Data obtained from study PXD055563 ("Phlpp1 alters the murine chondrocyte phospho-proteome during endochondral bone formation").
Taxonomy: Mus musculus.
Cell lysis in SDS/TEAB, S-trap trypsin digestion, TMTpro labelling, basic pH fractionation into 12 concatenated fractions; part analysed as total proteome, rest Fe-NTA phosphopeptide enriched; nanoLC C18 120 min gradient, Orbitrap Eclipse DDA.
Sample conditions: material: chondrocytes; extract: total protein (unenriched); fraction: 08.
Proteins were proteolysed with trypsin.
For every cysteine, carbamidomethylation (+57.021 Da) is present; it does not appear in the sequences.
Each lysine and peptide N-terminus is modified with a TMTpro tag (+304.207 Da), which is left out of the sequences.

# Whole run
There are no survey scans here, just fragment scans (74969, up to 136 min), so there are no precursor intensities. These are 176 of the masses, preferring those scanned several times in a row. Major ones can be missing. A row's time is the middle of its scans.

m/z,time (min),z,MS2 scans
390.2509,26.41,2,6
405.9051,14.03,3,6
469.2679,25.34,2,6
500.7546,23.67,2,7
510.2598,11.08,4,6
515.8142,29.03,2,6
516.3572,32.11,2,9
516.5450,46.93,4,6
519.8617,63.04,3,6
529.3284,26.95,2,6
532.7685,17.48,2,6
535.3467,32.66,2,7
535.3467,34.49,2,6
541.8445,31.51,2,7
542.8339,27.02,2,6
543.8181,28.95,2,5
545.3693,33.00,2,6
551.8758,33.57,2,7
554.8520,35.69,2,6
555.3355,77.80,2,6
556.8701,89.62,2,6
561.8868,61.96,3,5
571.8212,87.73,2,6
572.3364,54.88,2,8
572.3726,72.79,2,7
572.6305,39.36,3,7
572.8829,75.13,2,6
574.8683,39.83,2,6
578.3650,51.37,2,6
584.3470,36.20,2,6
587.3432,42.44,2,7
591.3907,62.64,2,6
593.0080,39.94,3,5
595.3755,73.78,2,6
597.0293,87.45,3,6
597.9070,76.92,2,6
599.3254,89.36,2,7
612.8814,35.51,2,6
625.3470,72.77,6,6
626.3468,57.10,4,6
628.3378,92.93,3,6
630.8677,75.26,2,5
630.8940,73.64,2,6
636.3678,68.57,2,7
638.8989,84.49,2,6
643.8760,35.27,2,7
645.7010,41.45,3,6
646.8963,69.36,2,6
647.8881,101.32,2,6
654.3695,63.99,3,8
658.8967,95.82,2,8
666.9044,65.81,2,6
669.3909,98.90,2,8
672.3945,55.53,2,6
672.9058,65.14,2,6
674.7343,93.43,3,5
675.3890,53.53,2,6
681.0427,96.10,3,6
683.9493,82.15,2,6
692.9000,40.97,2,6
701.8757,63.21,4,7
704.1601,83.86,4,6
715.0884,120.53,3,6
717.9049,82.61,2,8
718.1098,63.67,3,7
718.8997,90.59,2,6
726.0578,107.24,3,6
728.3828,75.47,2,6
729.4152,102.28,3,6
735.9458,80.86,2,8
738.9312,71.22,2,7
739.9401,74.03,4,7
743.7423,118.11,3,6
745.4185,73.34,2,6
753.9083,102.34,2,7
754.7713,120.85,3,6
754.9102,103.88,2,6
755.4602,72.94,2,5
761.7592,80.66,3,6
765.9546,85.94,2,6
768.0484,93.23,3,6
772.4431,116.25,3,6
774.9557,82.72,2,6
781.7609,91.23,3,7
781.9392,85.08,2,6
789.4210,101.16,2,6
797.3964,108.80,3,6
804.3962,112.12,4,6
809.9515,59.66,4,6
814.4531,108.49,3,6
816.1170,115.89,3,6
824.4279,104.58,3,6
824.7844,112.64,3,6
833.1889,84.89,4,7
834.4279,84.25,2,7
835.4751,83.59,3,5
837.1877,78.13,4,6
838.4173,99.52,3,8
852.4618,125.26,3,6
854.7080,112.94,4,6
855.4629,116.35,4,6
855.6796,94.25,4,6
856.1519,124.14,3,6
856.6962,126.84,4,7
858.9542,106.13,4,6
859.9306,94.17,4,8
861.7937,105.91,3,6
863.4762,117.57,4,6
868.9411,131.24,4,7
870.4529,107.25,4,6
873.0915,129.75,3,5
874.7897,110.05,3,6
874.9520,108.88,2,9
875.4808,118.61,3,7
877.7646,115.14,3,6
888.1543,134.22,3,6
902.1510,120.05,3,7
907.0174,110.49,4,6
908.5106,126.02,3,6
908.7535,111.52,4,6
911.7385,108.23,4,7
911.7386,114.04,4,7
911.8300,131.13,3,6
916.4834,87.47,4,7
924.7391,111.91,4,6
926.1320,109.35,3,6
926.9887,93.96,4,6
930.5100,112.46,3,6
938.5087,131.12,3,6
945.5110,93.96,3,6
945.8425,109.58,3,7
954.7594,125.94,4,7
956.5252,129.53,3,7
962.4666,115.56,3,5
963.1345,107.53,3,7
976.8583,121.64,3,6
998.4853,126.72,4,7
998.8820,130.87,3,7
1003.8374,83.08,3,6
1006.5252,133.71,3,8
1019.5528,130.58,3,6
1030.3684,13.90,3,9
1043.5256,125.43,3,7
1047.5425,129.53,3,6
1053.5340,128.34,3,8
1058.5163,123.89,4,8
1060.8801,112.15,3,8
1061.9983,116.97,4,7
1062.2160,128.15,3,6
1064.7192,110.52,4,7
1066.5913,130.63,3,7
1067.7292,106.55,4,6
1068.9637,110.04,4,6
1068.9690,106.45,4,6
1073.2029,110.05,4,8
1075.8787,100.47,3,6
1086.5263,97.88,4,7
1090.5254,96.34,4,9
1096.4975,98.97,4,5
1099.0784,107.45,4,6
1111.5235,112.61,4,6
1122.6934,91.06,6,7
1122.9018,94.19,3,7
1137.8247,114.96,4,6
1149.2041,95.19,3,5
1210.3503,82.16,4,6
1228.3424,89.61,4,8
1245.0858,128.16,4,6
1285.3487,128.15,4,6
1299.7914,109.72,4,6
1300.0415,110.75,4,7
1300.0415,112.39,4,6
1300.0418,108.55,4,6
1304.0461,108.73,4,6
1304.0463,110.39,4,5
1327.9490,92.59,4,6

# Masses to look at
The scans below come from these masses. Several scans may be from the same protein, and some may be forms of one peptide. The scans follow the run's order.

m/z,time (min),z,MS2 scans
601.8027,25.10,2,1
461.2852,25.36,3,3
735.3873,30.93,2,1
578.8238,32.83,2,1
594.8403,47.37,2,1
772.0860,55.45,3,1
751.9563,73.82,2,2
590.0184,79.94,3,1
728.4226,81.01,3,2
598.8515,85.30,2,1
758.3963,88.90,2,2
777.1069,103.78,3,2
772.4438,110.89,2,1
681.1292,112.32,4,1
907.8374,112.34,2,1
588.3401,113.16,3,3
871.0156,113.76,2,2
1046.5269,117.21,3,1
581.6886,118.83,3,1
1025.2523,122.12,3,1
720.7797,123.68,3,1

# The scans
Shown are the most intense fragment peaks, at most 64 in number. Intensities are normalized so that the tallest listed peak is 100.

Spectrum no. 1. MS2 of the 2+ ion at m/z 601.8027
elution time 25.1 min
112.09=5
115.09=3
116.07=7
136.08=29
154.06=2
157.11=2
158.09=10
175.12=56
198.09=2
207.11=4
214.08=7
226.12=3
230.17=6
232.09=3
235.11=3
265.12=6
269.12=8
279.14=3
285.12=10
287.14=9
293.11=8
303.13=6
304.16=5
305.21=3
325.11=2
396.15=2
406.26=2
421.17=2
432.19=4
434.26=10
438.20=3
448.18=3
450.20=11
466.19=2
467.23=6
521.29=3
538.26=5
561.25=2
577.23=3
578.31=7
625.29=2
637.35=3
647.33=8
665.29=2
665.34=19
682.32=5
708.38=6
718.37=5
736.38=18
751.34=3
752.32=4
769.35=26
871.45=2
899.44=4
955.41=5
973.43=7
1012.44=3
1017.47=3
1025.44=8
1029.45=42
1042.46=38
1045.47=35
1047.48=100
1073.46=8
Assignments:
ion	m/z
y1	175.12
imm Y	136.08
y7	769.35
b4	665.34
b5	736.38
y3-NH3	450.20
y1-NH3	158.09
b1	434.26
y2-NH3	287.14
b4-H2O	647.33
b3	578.31
int SGS-H2O	214.08
a5	708.38
y3	467.23
int SGSA	303.13
imm R-NH3	112.09
y4	538.26
y2	304.16
b5-H2O	718.37
y6	682.32
b6	899.44
y7-NH3	752.32
a4	637.35
cleaved tag	305.21
b2	521.29
y7-H2O	751.34
int SGS	232.09
y1-H2O	157.11
y5	625.29
a1	406.26
y6-NH3	665.29
a6	871.45
First choice: ESGSAYER (very high, 99%)
Protein: Superkiller complex protein 3 (Skic3, F8VPK0)

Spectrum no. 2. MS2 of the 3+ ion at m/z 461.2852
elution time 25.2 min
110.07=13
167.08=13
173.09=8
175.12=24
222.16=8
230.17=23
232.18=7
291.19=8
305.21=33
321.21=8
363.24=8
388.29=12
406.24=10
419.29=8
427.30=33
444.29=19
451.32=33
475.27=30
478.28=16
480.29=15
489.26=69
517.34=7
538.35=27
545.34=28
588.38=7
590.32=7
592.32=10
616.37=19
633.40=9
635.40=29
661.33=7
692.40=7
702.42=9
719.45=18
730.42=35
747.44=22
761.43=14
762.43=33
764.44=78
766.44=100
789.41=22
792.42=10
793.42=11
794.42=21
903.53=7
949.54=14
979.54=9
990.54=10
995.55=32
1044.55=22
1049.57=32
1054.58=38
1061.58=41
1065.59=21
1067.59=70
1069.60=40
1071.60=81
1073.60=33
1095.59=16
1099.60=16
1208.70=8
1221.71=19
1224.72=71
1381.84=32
Assignments:
ion	m/z
b4-NH3	730.42
y1	451.32
cleaved tag	305.21
precursor	1381.84
y3	635.40
b2-NH3	545.34
y2	538.35
b4	747.44
b3-NH3	616.37
a4	719.45
b3	633.40
First choice: RTANPSK (high, 90%)
Protein: Clathrin interactor 1 (Clint1, Q99KN9)

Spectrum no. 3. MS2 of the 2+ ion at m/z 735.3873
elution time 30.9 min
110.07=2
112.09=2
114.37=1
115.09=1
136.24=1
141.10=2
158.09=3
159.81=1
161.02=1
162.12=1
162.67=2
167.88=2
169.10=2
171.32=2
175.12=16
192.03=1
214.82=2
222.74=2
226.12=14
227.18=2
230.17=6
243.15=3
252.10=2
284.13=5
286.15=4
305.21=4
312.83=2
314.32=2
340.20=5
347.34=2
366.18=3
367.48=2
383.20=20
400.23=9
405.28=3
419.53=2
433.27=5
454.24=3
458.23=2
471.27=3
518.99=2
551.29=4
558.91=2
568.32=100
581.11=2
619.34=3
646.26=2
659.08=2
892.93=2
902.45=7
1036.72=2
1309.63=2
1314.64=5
Assignments:
ion	m/z
y5	568.32
y3-NH3	383.20
y1	175.12
int PQ	226.12
y3	400.23
b6	902.45
int EGP	284.13
b1	433.27
y5-NH3	551.29
cleaved tag	305.21
y2-NH3	286.15
b3	619.34
y4-NH3	454.24
y1-NH3	158.09
y4	471.27
a1	405.28
int PA	169.10
imm R-NH3	112.09
int PA-CO	141.10
First choice: QEGPADPAPQR (very high, 99%)
Protein: ATP-dependent RNA helicase DDX54 (Ddx54, Q8K4L0)

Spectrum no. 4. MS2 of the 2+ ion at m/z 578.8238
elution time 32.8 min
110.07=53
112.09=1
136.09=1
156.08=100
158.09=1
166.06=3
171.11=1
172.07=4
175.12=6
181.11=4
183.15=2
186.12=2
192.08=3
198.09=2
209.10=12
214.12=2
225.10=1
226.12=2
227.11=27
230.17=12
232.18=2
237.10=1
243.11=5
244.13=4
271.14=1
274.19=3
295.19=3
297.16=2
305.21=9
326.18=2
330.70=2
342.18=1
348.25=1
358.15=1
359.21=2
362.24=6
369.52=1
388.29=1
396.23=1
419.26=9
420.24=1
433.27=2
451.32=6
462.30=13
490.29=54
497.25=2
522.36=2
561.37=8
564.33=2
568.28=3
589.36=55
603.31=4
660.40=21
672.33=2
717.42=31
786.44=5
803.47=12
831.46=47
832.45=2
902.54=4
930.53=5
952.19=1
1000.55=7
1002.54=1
Assignments:
ion	m/z
y1	156.08
b4	589.36
b3	490.29
imm H	110.07
b7	831.46
b6	717.42
y2	227.11
b5	660.40
a3	462.30
y2-H2O	209.10
a7	803.47
b2	419.26
cleaved tag	305.21
a4	561.37
b1	362.24
b8	930.53
int AGN	243.11
a8	902.54
int GN	172.07
y6	568.28
y5	497.25
y3	326.18
int NV	214.12
int NV-CO	186.12
int VAGN	342.18
int GNV	271.14
int AV	171.11
First choice: GGAVAGNVAH (very high, 99%)
Protein: Superkiller complex protein 3 (Skic3, F8VPK0)

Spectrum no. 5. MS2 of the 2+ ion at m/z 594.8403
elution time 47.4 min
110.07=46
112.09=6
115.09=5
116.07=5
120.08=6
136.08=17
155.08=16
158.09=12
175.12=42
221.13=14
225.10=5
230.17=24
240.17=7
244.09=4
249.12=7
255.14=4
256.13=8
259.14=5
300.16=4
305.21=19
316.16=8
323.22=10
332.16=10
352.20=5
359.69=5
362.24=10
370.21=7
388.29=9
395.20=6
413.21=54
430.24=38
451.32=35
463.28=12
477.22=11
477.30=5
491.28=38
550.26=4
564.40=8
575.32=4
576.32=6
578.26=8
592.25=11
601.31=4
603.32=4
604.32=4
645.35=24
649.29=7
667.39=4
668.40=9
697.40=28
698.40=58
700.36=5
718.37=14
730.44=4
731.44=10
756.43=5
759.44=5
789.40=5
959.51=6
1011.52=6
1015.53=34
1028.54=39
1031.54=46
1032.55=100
Assignments:
ion	m/z
y7 13C	698.40
y4-NH3	413.21
y1	175.12
y4	430.24
b2	491.28
y7	697.40
b4	645.35
cleaved tag	305.21
y1-NH3	158.09
a2	463.28
b1	362.24
int PGT	256.13
y3-NH3	316.16
imm R-NH3	112.09
y2-NH3	259.14
First choice: GEPGIPGTR isolated at M+1 (very high, 99%)
Protein: Collagen alpha-1(X) chain (Col10a1, Q05306)

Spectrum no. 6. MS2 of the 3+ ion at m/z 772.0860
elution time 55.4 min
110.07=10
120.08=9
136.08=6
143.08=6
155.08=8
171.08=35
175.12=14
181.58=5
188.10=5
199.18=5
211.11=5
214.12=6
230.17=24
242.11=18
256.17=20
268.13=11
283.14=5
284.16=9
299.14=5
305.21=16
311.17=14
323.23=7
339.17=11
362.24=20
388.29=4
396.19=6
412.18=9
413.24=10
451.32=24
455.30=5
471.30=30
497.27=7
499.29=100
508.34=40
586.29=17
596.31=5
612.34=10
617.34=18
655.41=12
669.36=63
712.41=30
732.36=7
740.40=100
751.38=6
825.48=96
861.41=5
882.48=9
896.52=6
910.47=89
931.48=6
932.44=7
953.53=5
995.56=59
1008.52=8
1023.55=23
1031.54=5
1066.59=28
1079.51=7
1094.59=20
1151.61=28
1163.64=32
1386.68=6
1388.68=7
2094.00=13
Assignments:
ion	m/z
b5	740.40
b2	499.29
y5	825.48
b7	910.47
b4	669.36
a8	995.56
y2	508.34
int P(+15.99)G	171.08
y9	1163.64
a2	471.30
a5	712.41
b10	1151.61
y8	1066.59
y1	451.32
b8	1023.55
b1	362.24
b9	1094.59
int P(+15.99)GA	242.11
cleaved tag	305.21
y3	655.41
int GPP(+15.99)	268.13
int AGPP(+15.99)	339.17
y5(2+)	413.24
b3	612.34
imm H	110.07
int P(+15.99)GI	284.16
a7	882.48
int P(+15.99)GAP(+15.99)G	412.18
imm F	120.08
int GP	155.08
int P(+15.99)G-CO	143.08
y6	896.52
int PP(+15.99)	211.11
int GAP(+15.99)G	299.14
y7	953.53
First choice: GHP(+15.99)GAP(+15.99)GIAGPP(+15.99)GAP(+15.99)GFGK (moderate, 75%)
Protein: Collagen alpha-1(X) chain (Col10a1, Q05306), if the peptide is right

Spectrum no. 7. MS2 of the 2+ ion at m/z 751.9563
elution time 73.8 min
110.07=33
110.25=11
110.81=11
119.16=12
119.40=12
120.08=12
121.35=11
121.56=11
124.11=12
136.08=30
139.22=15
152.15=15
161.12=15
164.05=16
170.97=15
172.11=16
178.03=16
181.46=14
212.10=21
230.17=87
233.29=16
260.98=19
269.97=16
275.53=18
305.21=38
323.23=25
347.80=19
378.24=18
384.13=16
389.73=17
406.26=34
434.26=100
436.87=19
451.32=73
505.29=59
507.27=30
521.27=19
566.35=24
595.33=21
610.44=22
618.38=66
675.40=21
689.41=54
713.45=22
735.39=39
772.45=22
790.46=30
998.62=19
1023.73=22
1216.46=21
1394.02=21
Assignments:
ion	m/z
b1	434.26
y1	451.32
b3	618.38
b2	505.29
b4	689.41
cleaved tag	305.21
a1	406.26
b5	790.46
imm Y	136.08
y3	713.45
b5-H2O	772.45
y6	998.62
First choice: EAIATYVK (moderate, 80%)
Protein: Protein SCO1 homolog, mitochondrial (Sco1, Q5SUC9), if the peptide is right

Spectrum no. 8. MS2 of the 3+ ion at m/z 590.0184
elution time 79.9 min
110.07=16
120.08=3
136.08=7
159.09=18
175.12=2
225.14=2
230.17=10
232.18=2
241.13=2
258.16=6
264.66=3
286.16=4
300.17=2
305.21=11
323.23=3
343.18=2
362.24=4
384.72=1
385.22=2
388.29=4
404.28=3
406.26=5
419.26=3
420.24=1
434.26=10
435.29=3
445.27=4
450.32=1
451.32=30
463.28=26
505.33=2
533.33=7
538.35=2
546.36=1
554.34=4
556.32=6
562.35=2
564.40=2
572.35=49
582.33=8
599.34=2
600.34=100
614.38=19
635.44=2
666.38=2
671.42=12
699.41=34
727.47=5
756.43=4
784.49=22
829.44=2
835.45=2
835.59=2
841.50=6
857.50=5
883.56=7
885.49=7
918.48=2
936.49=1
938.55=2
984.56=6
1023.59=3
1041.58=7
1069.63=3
Assignments:
ion	m/z
b3	600.34
a3	572.35
b4	699.41
y1	451.32
b2	463.28
y4	784.49
y2	614.38
imm W	159.09
imm H	110.07
a4	671.42
cleaved tag	305.21
b3-H2O	582.33
b5	885.49
y5	883.56
imm Y	136.08
b7	1041.58
int VW-CO	258.16
b6	984.56
a5	857.50
y3	727.47
b2-H2O	445.27
int VW	286.16
b1	362.24
a2	435.29
y6	1069.63
int WVG	343.18
int VWV	385.22
First choice: GTHVWVGLYK (very high, 99%)
Protein: Collagen alpha-1(X) chain (Col10a1, Q05306)

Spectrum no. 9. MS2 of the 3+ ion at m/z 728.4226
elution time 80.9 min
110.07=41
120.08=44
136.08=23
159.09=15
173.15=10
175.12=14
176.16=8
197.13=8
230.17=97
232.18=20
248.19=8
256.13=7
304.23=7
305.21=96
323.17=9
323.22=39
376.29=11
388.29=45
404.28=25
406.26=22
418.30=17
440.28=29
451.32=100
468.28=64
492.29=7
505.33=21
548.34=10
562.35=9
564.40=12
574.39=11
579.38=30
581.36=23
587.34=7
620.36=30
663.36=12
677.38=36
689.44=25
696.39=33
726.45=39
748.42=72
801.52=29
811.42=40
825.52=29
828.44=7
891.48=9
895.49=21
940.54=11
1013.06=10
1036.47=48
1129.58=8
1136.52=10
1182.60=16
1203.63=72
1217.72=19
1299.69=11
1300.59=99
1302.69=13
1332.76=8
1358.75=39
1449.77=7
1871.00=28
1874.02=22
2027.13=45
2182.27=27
Assignments:
ion	m/z
y1	451.32
cleaved tag	305.21
b1	468.28
imm F	120.08
b4	811.42
b6	1358.75
y3	726.45
b3	696.39
y2	579.38
y4	825.52
a1	440.28
b2	581.36
imm Y	136.08
int DDK	663.36
y5	940.54
y2-NH3	562.35
First choice: YIDDKDVFQK (very high, 99%)
Protein: Cullin-2 (Cul2, Q9D4H8)

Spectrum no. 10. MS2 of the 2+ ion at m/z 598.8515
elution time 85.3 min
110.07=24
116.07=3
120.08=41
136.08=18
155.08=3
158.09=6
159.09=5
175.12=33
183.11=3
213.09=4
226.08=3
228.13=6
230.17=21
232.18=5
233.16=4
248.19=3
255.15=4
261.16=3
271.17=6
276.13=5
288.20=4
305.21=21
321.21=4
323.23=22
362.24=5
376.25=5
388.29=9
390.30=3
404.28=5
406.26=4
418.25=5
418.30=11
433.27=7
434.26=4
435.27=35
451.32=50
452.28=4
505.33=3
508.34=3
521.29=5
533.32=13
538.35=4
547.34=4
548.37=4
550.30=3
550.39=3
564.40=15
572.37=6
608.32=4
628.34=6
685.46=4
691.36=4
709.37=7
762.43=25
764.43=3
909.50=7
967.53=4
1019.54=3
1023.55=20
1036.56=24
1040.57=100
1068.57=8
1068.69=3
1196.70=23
Assignments:
ion	m/z
imm F	120.08
y3	435.27
y1	175.12
b4	762.43
precursor	1196.70
cleaved tag	305.21
b1	433.27
b5	909.50
y1-NH3	158.09
y2-NH3	271.17
y3-NH3	418.25
y2	288.20
y6	764.43
y4	550.30
First choice: QTLDFLR (very high, 99%)
Protein: Nipped-B-like protein (Nipbl, Q6KCD5)

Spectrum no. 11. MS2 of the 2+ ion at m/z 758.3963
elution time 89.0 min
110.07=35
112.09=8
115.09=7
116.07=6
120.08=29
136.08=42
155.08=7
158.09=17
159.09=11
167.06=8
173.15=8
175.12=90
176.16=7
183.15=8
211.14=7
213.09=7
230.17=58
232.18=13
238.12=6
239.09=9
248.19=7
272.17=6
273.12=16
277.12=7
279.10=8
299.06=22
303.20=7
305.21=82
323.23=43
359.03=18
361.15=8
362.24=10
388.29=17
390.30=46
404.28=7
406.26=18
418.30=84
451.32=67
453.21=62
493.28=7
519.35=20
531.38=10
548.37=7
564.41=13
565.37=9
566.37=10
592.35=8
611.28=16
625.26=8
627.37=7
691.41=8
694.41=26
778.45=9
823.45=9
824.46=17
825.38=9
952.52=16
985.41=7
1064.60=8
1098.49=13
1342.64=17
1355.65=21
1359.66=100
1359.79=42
Assignments:
ion	m/z
y1	175.12
b1	418.30
cleaved tag	305.21
y3	453.21
a1	390.30
imm Y	136.08
y1-NH3	158.09
y2-NH3	273.12
y9	1098.49
b2	531.38
y7	825.38
b4	778.45
imm R-NH3	112.09
b3	691.41
int LCS	361.15
y5	625.26
y8	985.41
First choice: LLCSIGDYDR (very high, 99%)
Protein: Superkiller complex protein 3 (Skic3, F8VPK0)

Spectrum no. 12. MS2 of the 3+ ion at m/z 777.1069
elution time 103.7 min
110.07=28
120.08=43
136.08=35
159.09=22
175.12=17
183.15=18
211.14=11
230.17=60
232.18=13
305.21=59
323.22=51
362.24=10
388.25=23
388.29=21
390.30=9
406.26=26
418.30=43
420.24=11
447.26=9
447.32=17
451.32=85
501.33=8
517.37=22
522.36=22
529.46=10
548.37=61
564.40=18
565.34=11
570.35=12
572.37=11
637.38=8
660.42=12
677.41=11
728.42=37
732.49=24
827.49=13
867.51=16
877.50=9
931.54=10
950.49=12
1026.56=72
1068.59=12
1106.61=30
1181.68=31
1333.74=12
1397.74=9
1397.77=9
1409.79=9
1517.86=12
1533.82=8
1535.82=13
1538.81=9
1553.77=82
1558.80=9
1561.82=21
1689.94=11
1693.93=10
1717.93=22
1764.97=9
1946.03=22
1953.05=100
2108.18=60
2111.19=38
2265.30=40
Assignments: none made
First choice: no reliable match

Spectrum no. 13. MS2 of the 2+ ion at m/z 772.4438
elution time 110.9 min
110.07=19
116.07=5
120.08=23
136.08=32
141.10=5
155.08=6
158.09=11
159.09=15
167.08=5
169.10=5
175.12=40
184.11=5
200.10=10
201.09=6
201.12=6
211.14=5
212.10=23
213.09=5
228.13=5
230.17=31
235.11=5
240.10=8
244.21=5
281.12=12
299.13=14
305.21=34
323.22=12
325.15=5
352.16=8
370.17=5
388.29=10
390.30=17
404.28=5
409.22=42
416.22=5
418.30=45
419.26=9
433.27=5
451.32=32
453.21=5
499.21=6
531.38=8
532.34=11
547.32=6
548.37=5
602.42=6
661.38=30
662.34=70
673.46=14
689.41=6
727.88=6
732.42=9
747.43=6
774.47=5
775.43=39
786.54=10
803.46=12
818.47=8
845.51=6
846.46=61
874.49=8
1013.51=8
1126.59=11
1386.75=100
Assignments:
ion	m/z
b1	418.30
y3	409.22
y1	175.12
cleaved tag	305.21
imm Y	136.08
a1	390.30
b4	673.46
y1-NH3	158.09
y10	1126.59
b5	786.54
y9	1013.51
b2	531.38
b3	602.42
First choice: LIAAIYADYAR (very high, 99%)
Protein: WD repeat-containing protein 11 (Wdr11, Q8K1X1)

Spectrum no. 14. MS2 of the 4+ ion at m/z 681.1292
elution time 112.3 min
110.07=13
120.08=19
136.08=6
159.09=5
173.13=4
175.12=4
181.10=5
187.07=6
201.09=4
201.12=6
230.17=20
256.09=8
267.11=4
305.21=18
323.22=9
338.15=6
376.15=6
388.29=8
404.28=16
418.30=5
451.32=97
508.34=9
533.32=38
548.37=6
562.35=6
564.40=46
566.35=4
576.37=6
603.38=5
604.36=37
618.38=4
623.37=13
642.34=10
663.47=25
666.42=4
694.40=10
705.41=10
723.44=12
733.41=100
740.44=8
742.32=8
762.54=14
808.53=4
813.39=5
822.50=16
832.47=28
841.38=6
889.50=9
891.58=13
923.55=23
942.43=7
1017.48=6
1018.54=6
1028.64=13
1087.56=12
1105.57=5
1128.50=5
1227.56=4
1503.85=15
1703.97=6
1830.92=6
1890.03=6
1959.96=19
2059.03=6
Assignments:
ion	m/z
b4	733.41
y1	451.32
y2	564.40
b2	533.32
b3	604.36
b5	832.47
y3	663.47
b15	1959.96
imm F	120.08
cleaved tag	305.21
b1	404.28
y10	1503.85
y4	762.54
y5	891.58
y6	1028.64
imm H	110.07
b8-H2O	1087.56
a4	705.41
b6	889.50
a3	576.37
y14	1890.03
int EAH	338.15
b7	1018.54
b14	1830.92
int SL	201.12
int GE	187.07
y12	1703.97
b16	2059.03
b8	1105.57
int SL-CO	173.13
int HE	267.11
int EA	201.09
First choice: VEAEVGESLFQEAHEVVLK (very high, 99%)
Protein: Glutathione S-transferase theta-3 (Gstt3, Q99L20)

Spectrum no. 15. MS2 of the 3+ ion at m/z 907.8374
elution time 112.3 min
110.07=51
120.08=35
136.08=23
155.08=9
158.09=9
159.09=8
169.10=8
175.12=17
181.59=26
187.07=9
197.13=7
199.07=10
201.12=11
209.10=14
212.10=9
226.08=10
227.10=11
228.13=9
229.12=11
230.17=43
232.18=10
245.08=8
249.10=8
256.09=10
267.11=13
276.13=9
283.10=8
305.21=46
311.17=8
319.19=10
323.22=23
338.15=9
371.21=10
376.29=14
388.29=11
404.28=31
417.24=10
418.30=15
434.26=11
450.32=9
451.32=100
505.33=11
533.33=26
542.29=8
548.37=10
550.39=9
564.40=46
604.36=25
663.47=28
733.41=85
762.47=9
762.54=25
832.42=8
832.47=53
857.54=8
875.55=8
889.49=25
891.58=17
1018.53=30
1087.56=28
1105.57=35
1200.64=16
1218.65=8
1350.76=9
Same neutral mass as scan 14, at another charge and at about the same time. Shared peaks include that scan's b6, b7, b8, y1, y2, y3, y4 and y5.
Assignments:
ion	m/z
y1	451.32
b4	733.41
b5	832.47
imm H	110.07
cleaved tag	305.21
y2	564.40
b8	1105.57
imm F	120.08
b1	404.28
b7	1018.53
b8-H2O	1087.56
y3	663.47
b2	533.33
b6	889.49
y4	762.54
b3	604.36
y5	891.58
b9-H2O	1200.64
a1	376.29
int AH	209.10
int HE	267.11
int EV	229.12
int SL	201.12
a2	505.33
int EAH	338.15
int GE	187.07
int FQ	276.13
int HE-H2O	249.10
b9	1218.65
First choice: VEAEVGESLFQEAHEVVLK (very high, 99%)
Protein: Glutathione S-transferase theta-3 (Gstt3, Q99L20)

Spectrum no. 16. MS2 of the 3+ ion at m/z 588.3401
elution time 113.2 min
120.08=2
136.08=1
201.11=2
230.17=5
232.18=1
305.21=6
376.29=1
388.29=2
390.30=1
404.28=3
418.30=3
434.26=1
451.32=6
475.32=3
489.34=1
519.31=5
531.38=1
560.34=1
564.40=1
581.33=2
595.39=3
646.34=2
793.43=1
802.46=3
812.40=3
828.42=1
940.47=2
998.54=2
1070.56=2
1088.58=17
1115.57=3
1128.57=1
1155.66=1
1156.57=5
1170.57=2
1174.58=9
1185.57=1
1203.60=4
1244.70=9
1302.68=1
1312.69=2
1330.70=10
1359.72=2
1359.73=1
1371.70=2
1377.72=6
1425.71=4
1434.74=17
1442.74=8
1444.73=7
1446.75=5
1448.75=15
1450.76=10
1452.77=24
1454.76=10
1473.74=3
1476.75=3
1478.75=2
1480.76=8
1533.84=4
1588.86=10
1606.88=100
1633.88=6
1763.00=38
Assignments: none made
First choice: not identified

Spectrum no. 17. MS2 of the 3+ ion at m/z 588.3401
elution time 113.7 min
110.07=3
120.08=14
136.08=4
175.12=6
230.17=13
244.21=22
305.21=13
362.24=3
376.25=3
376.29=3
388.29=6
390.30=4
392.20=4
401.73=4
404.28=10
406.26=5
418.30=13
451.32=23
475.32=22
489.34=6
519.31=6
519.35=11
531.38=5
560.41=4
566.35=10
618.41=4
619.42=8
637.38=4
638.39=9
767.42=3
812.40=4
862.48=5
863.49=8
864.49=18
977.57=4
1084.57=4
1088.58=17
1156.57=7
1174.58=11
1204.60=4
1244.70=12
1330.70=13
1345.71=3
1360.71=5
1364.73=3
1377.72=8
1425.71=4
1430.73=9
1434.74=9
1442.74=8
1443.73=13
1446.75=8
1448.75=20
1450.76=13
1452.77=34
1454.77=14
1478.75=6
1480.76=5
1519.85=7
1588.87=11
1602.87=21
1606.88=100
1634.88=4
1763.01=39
Assignments: none made
First choice: no confident match

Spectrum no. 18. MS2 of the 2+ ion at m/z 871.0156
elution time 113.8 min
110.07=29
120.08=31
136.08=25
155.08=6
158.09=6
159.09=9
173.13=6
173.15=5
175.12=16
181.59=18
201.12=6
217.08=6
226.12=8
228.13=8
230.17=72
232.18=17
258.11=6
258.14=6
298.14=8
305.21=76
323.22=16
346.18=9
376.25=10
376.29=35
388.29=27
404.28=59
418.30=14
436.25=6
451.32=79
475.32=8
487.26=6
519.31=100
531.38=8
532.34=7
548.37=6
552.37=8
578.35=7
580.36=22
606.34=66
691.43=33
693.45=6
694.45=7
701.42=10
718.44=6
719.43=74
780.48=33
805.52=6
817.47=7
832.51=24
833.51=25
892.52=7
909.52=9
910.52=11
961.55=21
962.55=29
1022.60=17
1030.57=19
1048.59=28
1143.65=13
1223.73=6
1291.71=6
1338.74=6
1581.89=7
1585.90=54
Assignments:
ion	m/z
b2	519.31
y1	451.32
cleaved tag	305.21
b4	719.43
b3	606.34
b1	404.28
a1	376.29
a4	691.43
y4	780.48
b7	1048.59
b5 13C	833.51
b5	832.51
y2	580.36
b6	961.55
b7-H2O	1030.57
y6	1022.60
b8-H2O	1143.65
b4-H2O	701.42
y5	909.52
a3	578.35
y3	693.45
int SL	201.12
int SL-CO	173.13
int ES	217.08
First choice: VDSLLESLEK (very high, 99%)
Protein: Heterogeneous nuclear ribonucleoproteins C1/C2 (Hnrnpc, Q9Z204)

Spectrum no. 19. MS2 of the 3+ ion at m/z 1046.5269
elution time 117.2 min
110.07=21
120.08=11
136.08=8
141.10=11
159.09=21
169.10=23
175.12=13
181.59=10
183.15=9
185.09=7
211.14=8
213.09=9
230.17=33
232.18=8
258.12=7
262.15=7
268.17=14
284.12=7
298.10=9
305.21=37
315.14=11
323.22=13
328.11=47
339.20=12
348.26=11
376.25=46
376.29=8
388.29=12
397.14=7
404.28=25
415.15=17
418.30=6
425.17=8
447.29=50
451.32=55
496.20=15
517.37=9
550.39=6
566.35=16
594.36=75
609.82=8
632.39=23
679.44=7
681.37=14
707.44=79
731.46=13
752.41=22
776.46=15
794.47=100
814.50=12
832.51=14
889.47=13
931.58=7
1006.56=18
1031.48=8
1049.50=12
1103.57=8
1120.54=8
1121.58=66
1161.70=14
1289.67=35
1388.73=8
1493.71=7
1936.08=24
Assignments:
ion	m/z
b5	794.47
b4	707.44
b3	594.36
b8	1121.58
y1	451.32
b2	447.29
int PDD	328.11
b1	376.25
cleaved tag	305.21
b10	1289.67
int PA	169.10
y4	752.41
imm W	159.09
imm H	110.07
b7	1006.56
int SPDD	415.15
y2	566.35
b5-H2O	776.46
int PDDPA	496.20
int PAV	268.17
y3	681.37
y5	889.47
y6	1049.50
a1	348.26
int PA-CO	141.10
int WAG	315.14
imm F	120.08
int CH	298.10
int PD	213.09
y6-H2O	1031.48
y7	1120.54
int PDDP	425.17
b8-H2O	1103.57
b11	1388.73
int DPA	284.12
int SP	185.09
int WA	258.12
a4	679.44
First choice: AAFLSPDDPAVWAGLMAACHADDK (very high, 99%)
Protein: Superkiller complex protein 3 (Skic3, F8VPK0)

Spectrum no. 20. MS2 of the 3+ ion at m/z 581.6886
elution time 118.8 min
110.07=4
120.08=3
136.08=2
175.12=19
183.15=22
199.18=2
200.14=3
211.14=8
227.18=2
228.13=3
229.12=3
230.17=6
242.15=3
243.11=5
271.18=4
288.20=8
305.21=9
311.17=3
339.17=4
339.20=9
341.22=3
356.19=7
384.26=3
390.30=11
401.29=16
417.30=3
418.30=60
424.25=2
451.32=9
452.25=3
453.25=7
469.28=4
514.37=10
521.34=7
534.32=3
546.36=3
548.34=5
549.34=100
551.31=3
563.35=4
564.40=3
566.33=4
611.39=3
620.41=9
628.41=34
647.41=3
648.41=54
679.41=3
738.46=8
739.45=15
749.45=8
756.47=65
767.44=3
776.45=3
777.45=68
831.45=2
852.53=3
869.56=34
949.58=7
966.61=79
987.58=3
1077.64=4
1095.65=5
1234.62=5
Assignments:
ion	m/z
b2	549.34
y8	966.61
b4	777.45
y6	756.47
b1	418.30
b3	648.41
y5	628.41
y7	869.56
int PL-CO	183.15
y1	175.12
y3	401.29
y6-NH3	739.45
a1	390.30
y4	514.37
a3	620.41
cleaved tag	305.21
int PLQ	339.20
a4	749.45
int PL	211.14
y2	288.20
int LQN	356.19
y8-NH3	949.58
a2	521.34
int PLQN	453.25
y9	1095.65
int QN	243.11
int PLQNI	566.33
y2-NH3	271.18
y9-H2O	1077.64
int LQNI	469.28
b6	987.58
int NI	228.13
int NIL	341.22
y3-NH3	384.26
y5-NH3	611.39
int NI-CO	200.14
int LQ	242.15
y7-NH3	852.53
int VE	229.12
int PLQNIL	679.41
int IL	227.18
int IL-CO	199.18
First choice: LMVEPLQNILIR (very high, 99%)
Protein: Cullin-2 (Cul2, Q9D4H8)

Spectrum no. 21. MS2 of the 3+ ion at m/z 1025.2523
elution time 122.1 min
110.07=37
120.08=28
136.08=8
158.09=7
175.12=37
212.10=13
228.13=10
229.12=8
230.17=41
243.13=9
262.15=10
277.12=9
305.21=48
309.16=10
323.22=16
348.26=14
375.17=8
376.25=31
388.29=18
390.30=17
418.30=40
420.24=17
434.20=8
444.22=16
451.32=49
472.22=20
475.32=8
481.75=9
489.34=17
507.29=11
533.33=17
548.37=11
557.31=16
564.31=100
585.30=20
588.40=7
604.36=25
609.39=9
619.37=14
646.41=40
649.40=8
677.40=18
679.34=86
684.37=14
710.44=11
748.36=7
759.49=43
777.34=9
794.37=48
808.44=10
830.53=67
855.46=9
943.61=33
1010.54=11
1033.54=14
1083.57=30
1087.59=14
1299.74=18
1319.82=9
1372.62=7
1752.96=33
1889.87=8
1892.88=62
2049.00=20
Assignments:
ion	m/z
b5	830.53
y1	451.32
cleaved tag	305.21
b4	759.49
b3	646.41
imm H	110.07
b6	943.61
int PPNYI	585.30
int PPNY	472.22
b2	533.33
b1	420.24
int PPNYIV	684.37
y7	1010.54
y4	710.44
y5-NH3	808.44
int PPN	309.16
y3	609.39
int PNY	375.17
imm Y	136.08
First choice: DLLLAIHPPNYIVLWNADTGTK isolated at M+1 (high, 90%)
Protein: WD repeat-containing protein 11 (Wdr11, Q8K1X1)

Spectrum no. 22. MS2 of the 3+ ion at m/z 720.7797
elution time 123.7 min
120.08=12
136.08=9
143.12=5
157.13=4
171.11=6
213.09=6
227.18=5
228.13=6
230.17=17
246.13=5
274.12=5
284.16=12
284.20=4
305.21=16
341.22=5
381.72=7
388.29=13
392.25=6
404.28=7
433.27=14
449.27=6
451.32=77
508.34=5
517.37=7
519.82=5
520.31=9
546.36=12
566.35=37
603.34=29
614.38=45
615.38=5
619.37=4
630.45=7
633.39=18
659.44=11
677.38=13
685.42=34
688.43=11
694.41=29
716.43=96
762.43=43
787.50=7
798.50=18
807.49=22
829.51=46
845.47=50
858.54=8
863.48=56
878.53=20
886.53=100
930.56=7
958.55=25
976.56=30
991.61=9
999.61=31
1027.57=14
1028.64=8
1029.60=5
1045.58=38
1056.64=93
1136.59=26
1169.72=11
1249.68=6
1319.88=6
Assignments:
ion	m/z
b7	886.53
b5	716.43
b9	1056.64
y1	451.32
b6	829.51
y2	566.35
b8	999.61
b4	603.34
y3	694.41
y4	807.49
y5	878.53
cleaved tag	305.21
y3-NH3	677.38
a5	688.43
b10	1169.72
y6	991.61
a9	1028.64
a7	858.54
b1	392.25
int GLG	228.13
int GL	171.11
b2	449.27
int LI	227.18
int GLIG	341.22
int GL-CO	143.12
int GLI	284.20
First choice: SGPGLIGLGIIALQDK (very high, 99%)
Protein: Superkiller complex protein 3 (Skic3, F8VPK0)
Probably co-isolated: QSLETICLLLAYK, charge 3, m/z 720.76; its peaks: b2 520.31, y2 614.38, b3 633.39, y3 685.42, b4 762.43, y4 798.50, b5 863.48, b6 976.56, b7 1136.59, b8 1249.68

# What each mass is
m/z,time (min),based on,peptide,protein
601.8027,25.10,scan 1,ESGSAYER,Skic3
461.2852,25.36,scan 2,RTANPSK,Clint1
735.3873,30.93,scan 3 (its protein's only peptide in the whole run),QEGPADPAPQR,Ddx54 (rests on one peptide)
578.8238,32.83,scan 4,GGAVAGNVAH,Skic3
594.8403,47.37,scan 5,GEPGIPGTR isolated at M+1,Col10a1
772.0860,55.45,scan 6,GHP(+15.99)GAP(+15.99)GIAGPP(+15.99)GAP(+15.99)GFGK (uncertain),"Col10a1, if the peptide is right"
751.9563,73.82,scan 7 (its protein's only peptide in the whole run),EAIATYVK (uncertain),"Sco1, if the peptide is right (rests on one peptide)"
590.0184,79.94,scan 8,GTHVWVGLYK,Col10a1
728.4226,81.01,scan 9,YIDDKDVFQK,Cul2
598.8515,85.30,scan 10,QTLDFLR,Nipbl
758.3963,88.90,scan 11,LLCSIGDYDR,Skic3
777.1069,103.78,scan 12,unknown,-
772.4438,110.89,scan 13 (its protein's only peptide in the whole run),LIAAIYADYAR,Wdr11 (rests on one peptide)
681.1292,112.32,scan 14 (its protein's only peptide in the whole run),VEAEVGESLFQEAHEVVLK,Gstt3 (rests on one peptide)
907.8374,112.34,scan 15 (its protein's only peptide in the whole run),VEAEVGESLFQEAHEVVLK,Gstt3 (rests on one peptide)
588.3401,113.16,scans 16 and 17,unknown,-
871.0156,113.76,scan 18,VDSLLESLEK,Hnrnpc
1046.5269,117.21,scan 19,AAFLSPDDPAVWAGLMAACHADDK,Skic3
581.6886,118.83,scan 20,LMVEPLQNILIR,Cul2
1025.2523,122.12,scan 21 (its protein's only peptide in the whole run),DLLLAIHPPNYIVLWNADTGTK isolated at M+1,Wdr11 (rests on one peptide)
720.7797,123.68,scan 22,SGPGLIGLGIIALQDK,Skic3

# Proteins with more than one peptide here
- Scans 1, 4, 11, 19 and 22: 5 peptides of Superkiller complex protein 3 (Skic3, F8VPK0). These scans cover residues 271-286, 1029-1038, 1069-1076, 1212-1221 and 1261-1284 of its 1563 residues.
- Scans 5 and 8: 2 peptides of Collagen alpha-1(X) chain (Col10a1, Q05306). These scans cover residues 443-451 and 607-616 of its 680 residues. Scan 6 may belong here too.
- Scans 9 and 20: 2 peptides of Cullin-2 (Cul2, Q9D4H8). These scans cover residues 150-161 and 424-433 of its 745 residues.
- Scans 13 and 21: 2 peptides of WD repeat-containing protein 11 (Wdr11, Q8K1X1). These scans cover residues 130-151 and 1174-1184 of its 1223 residues.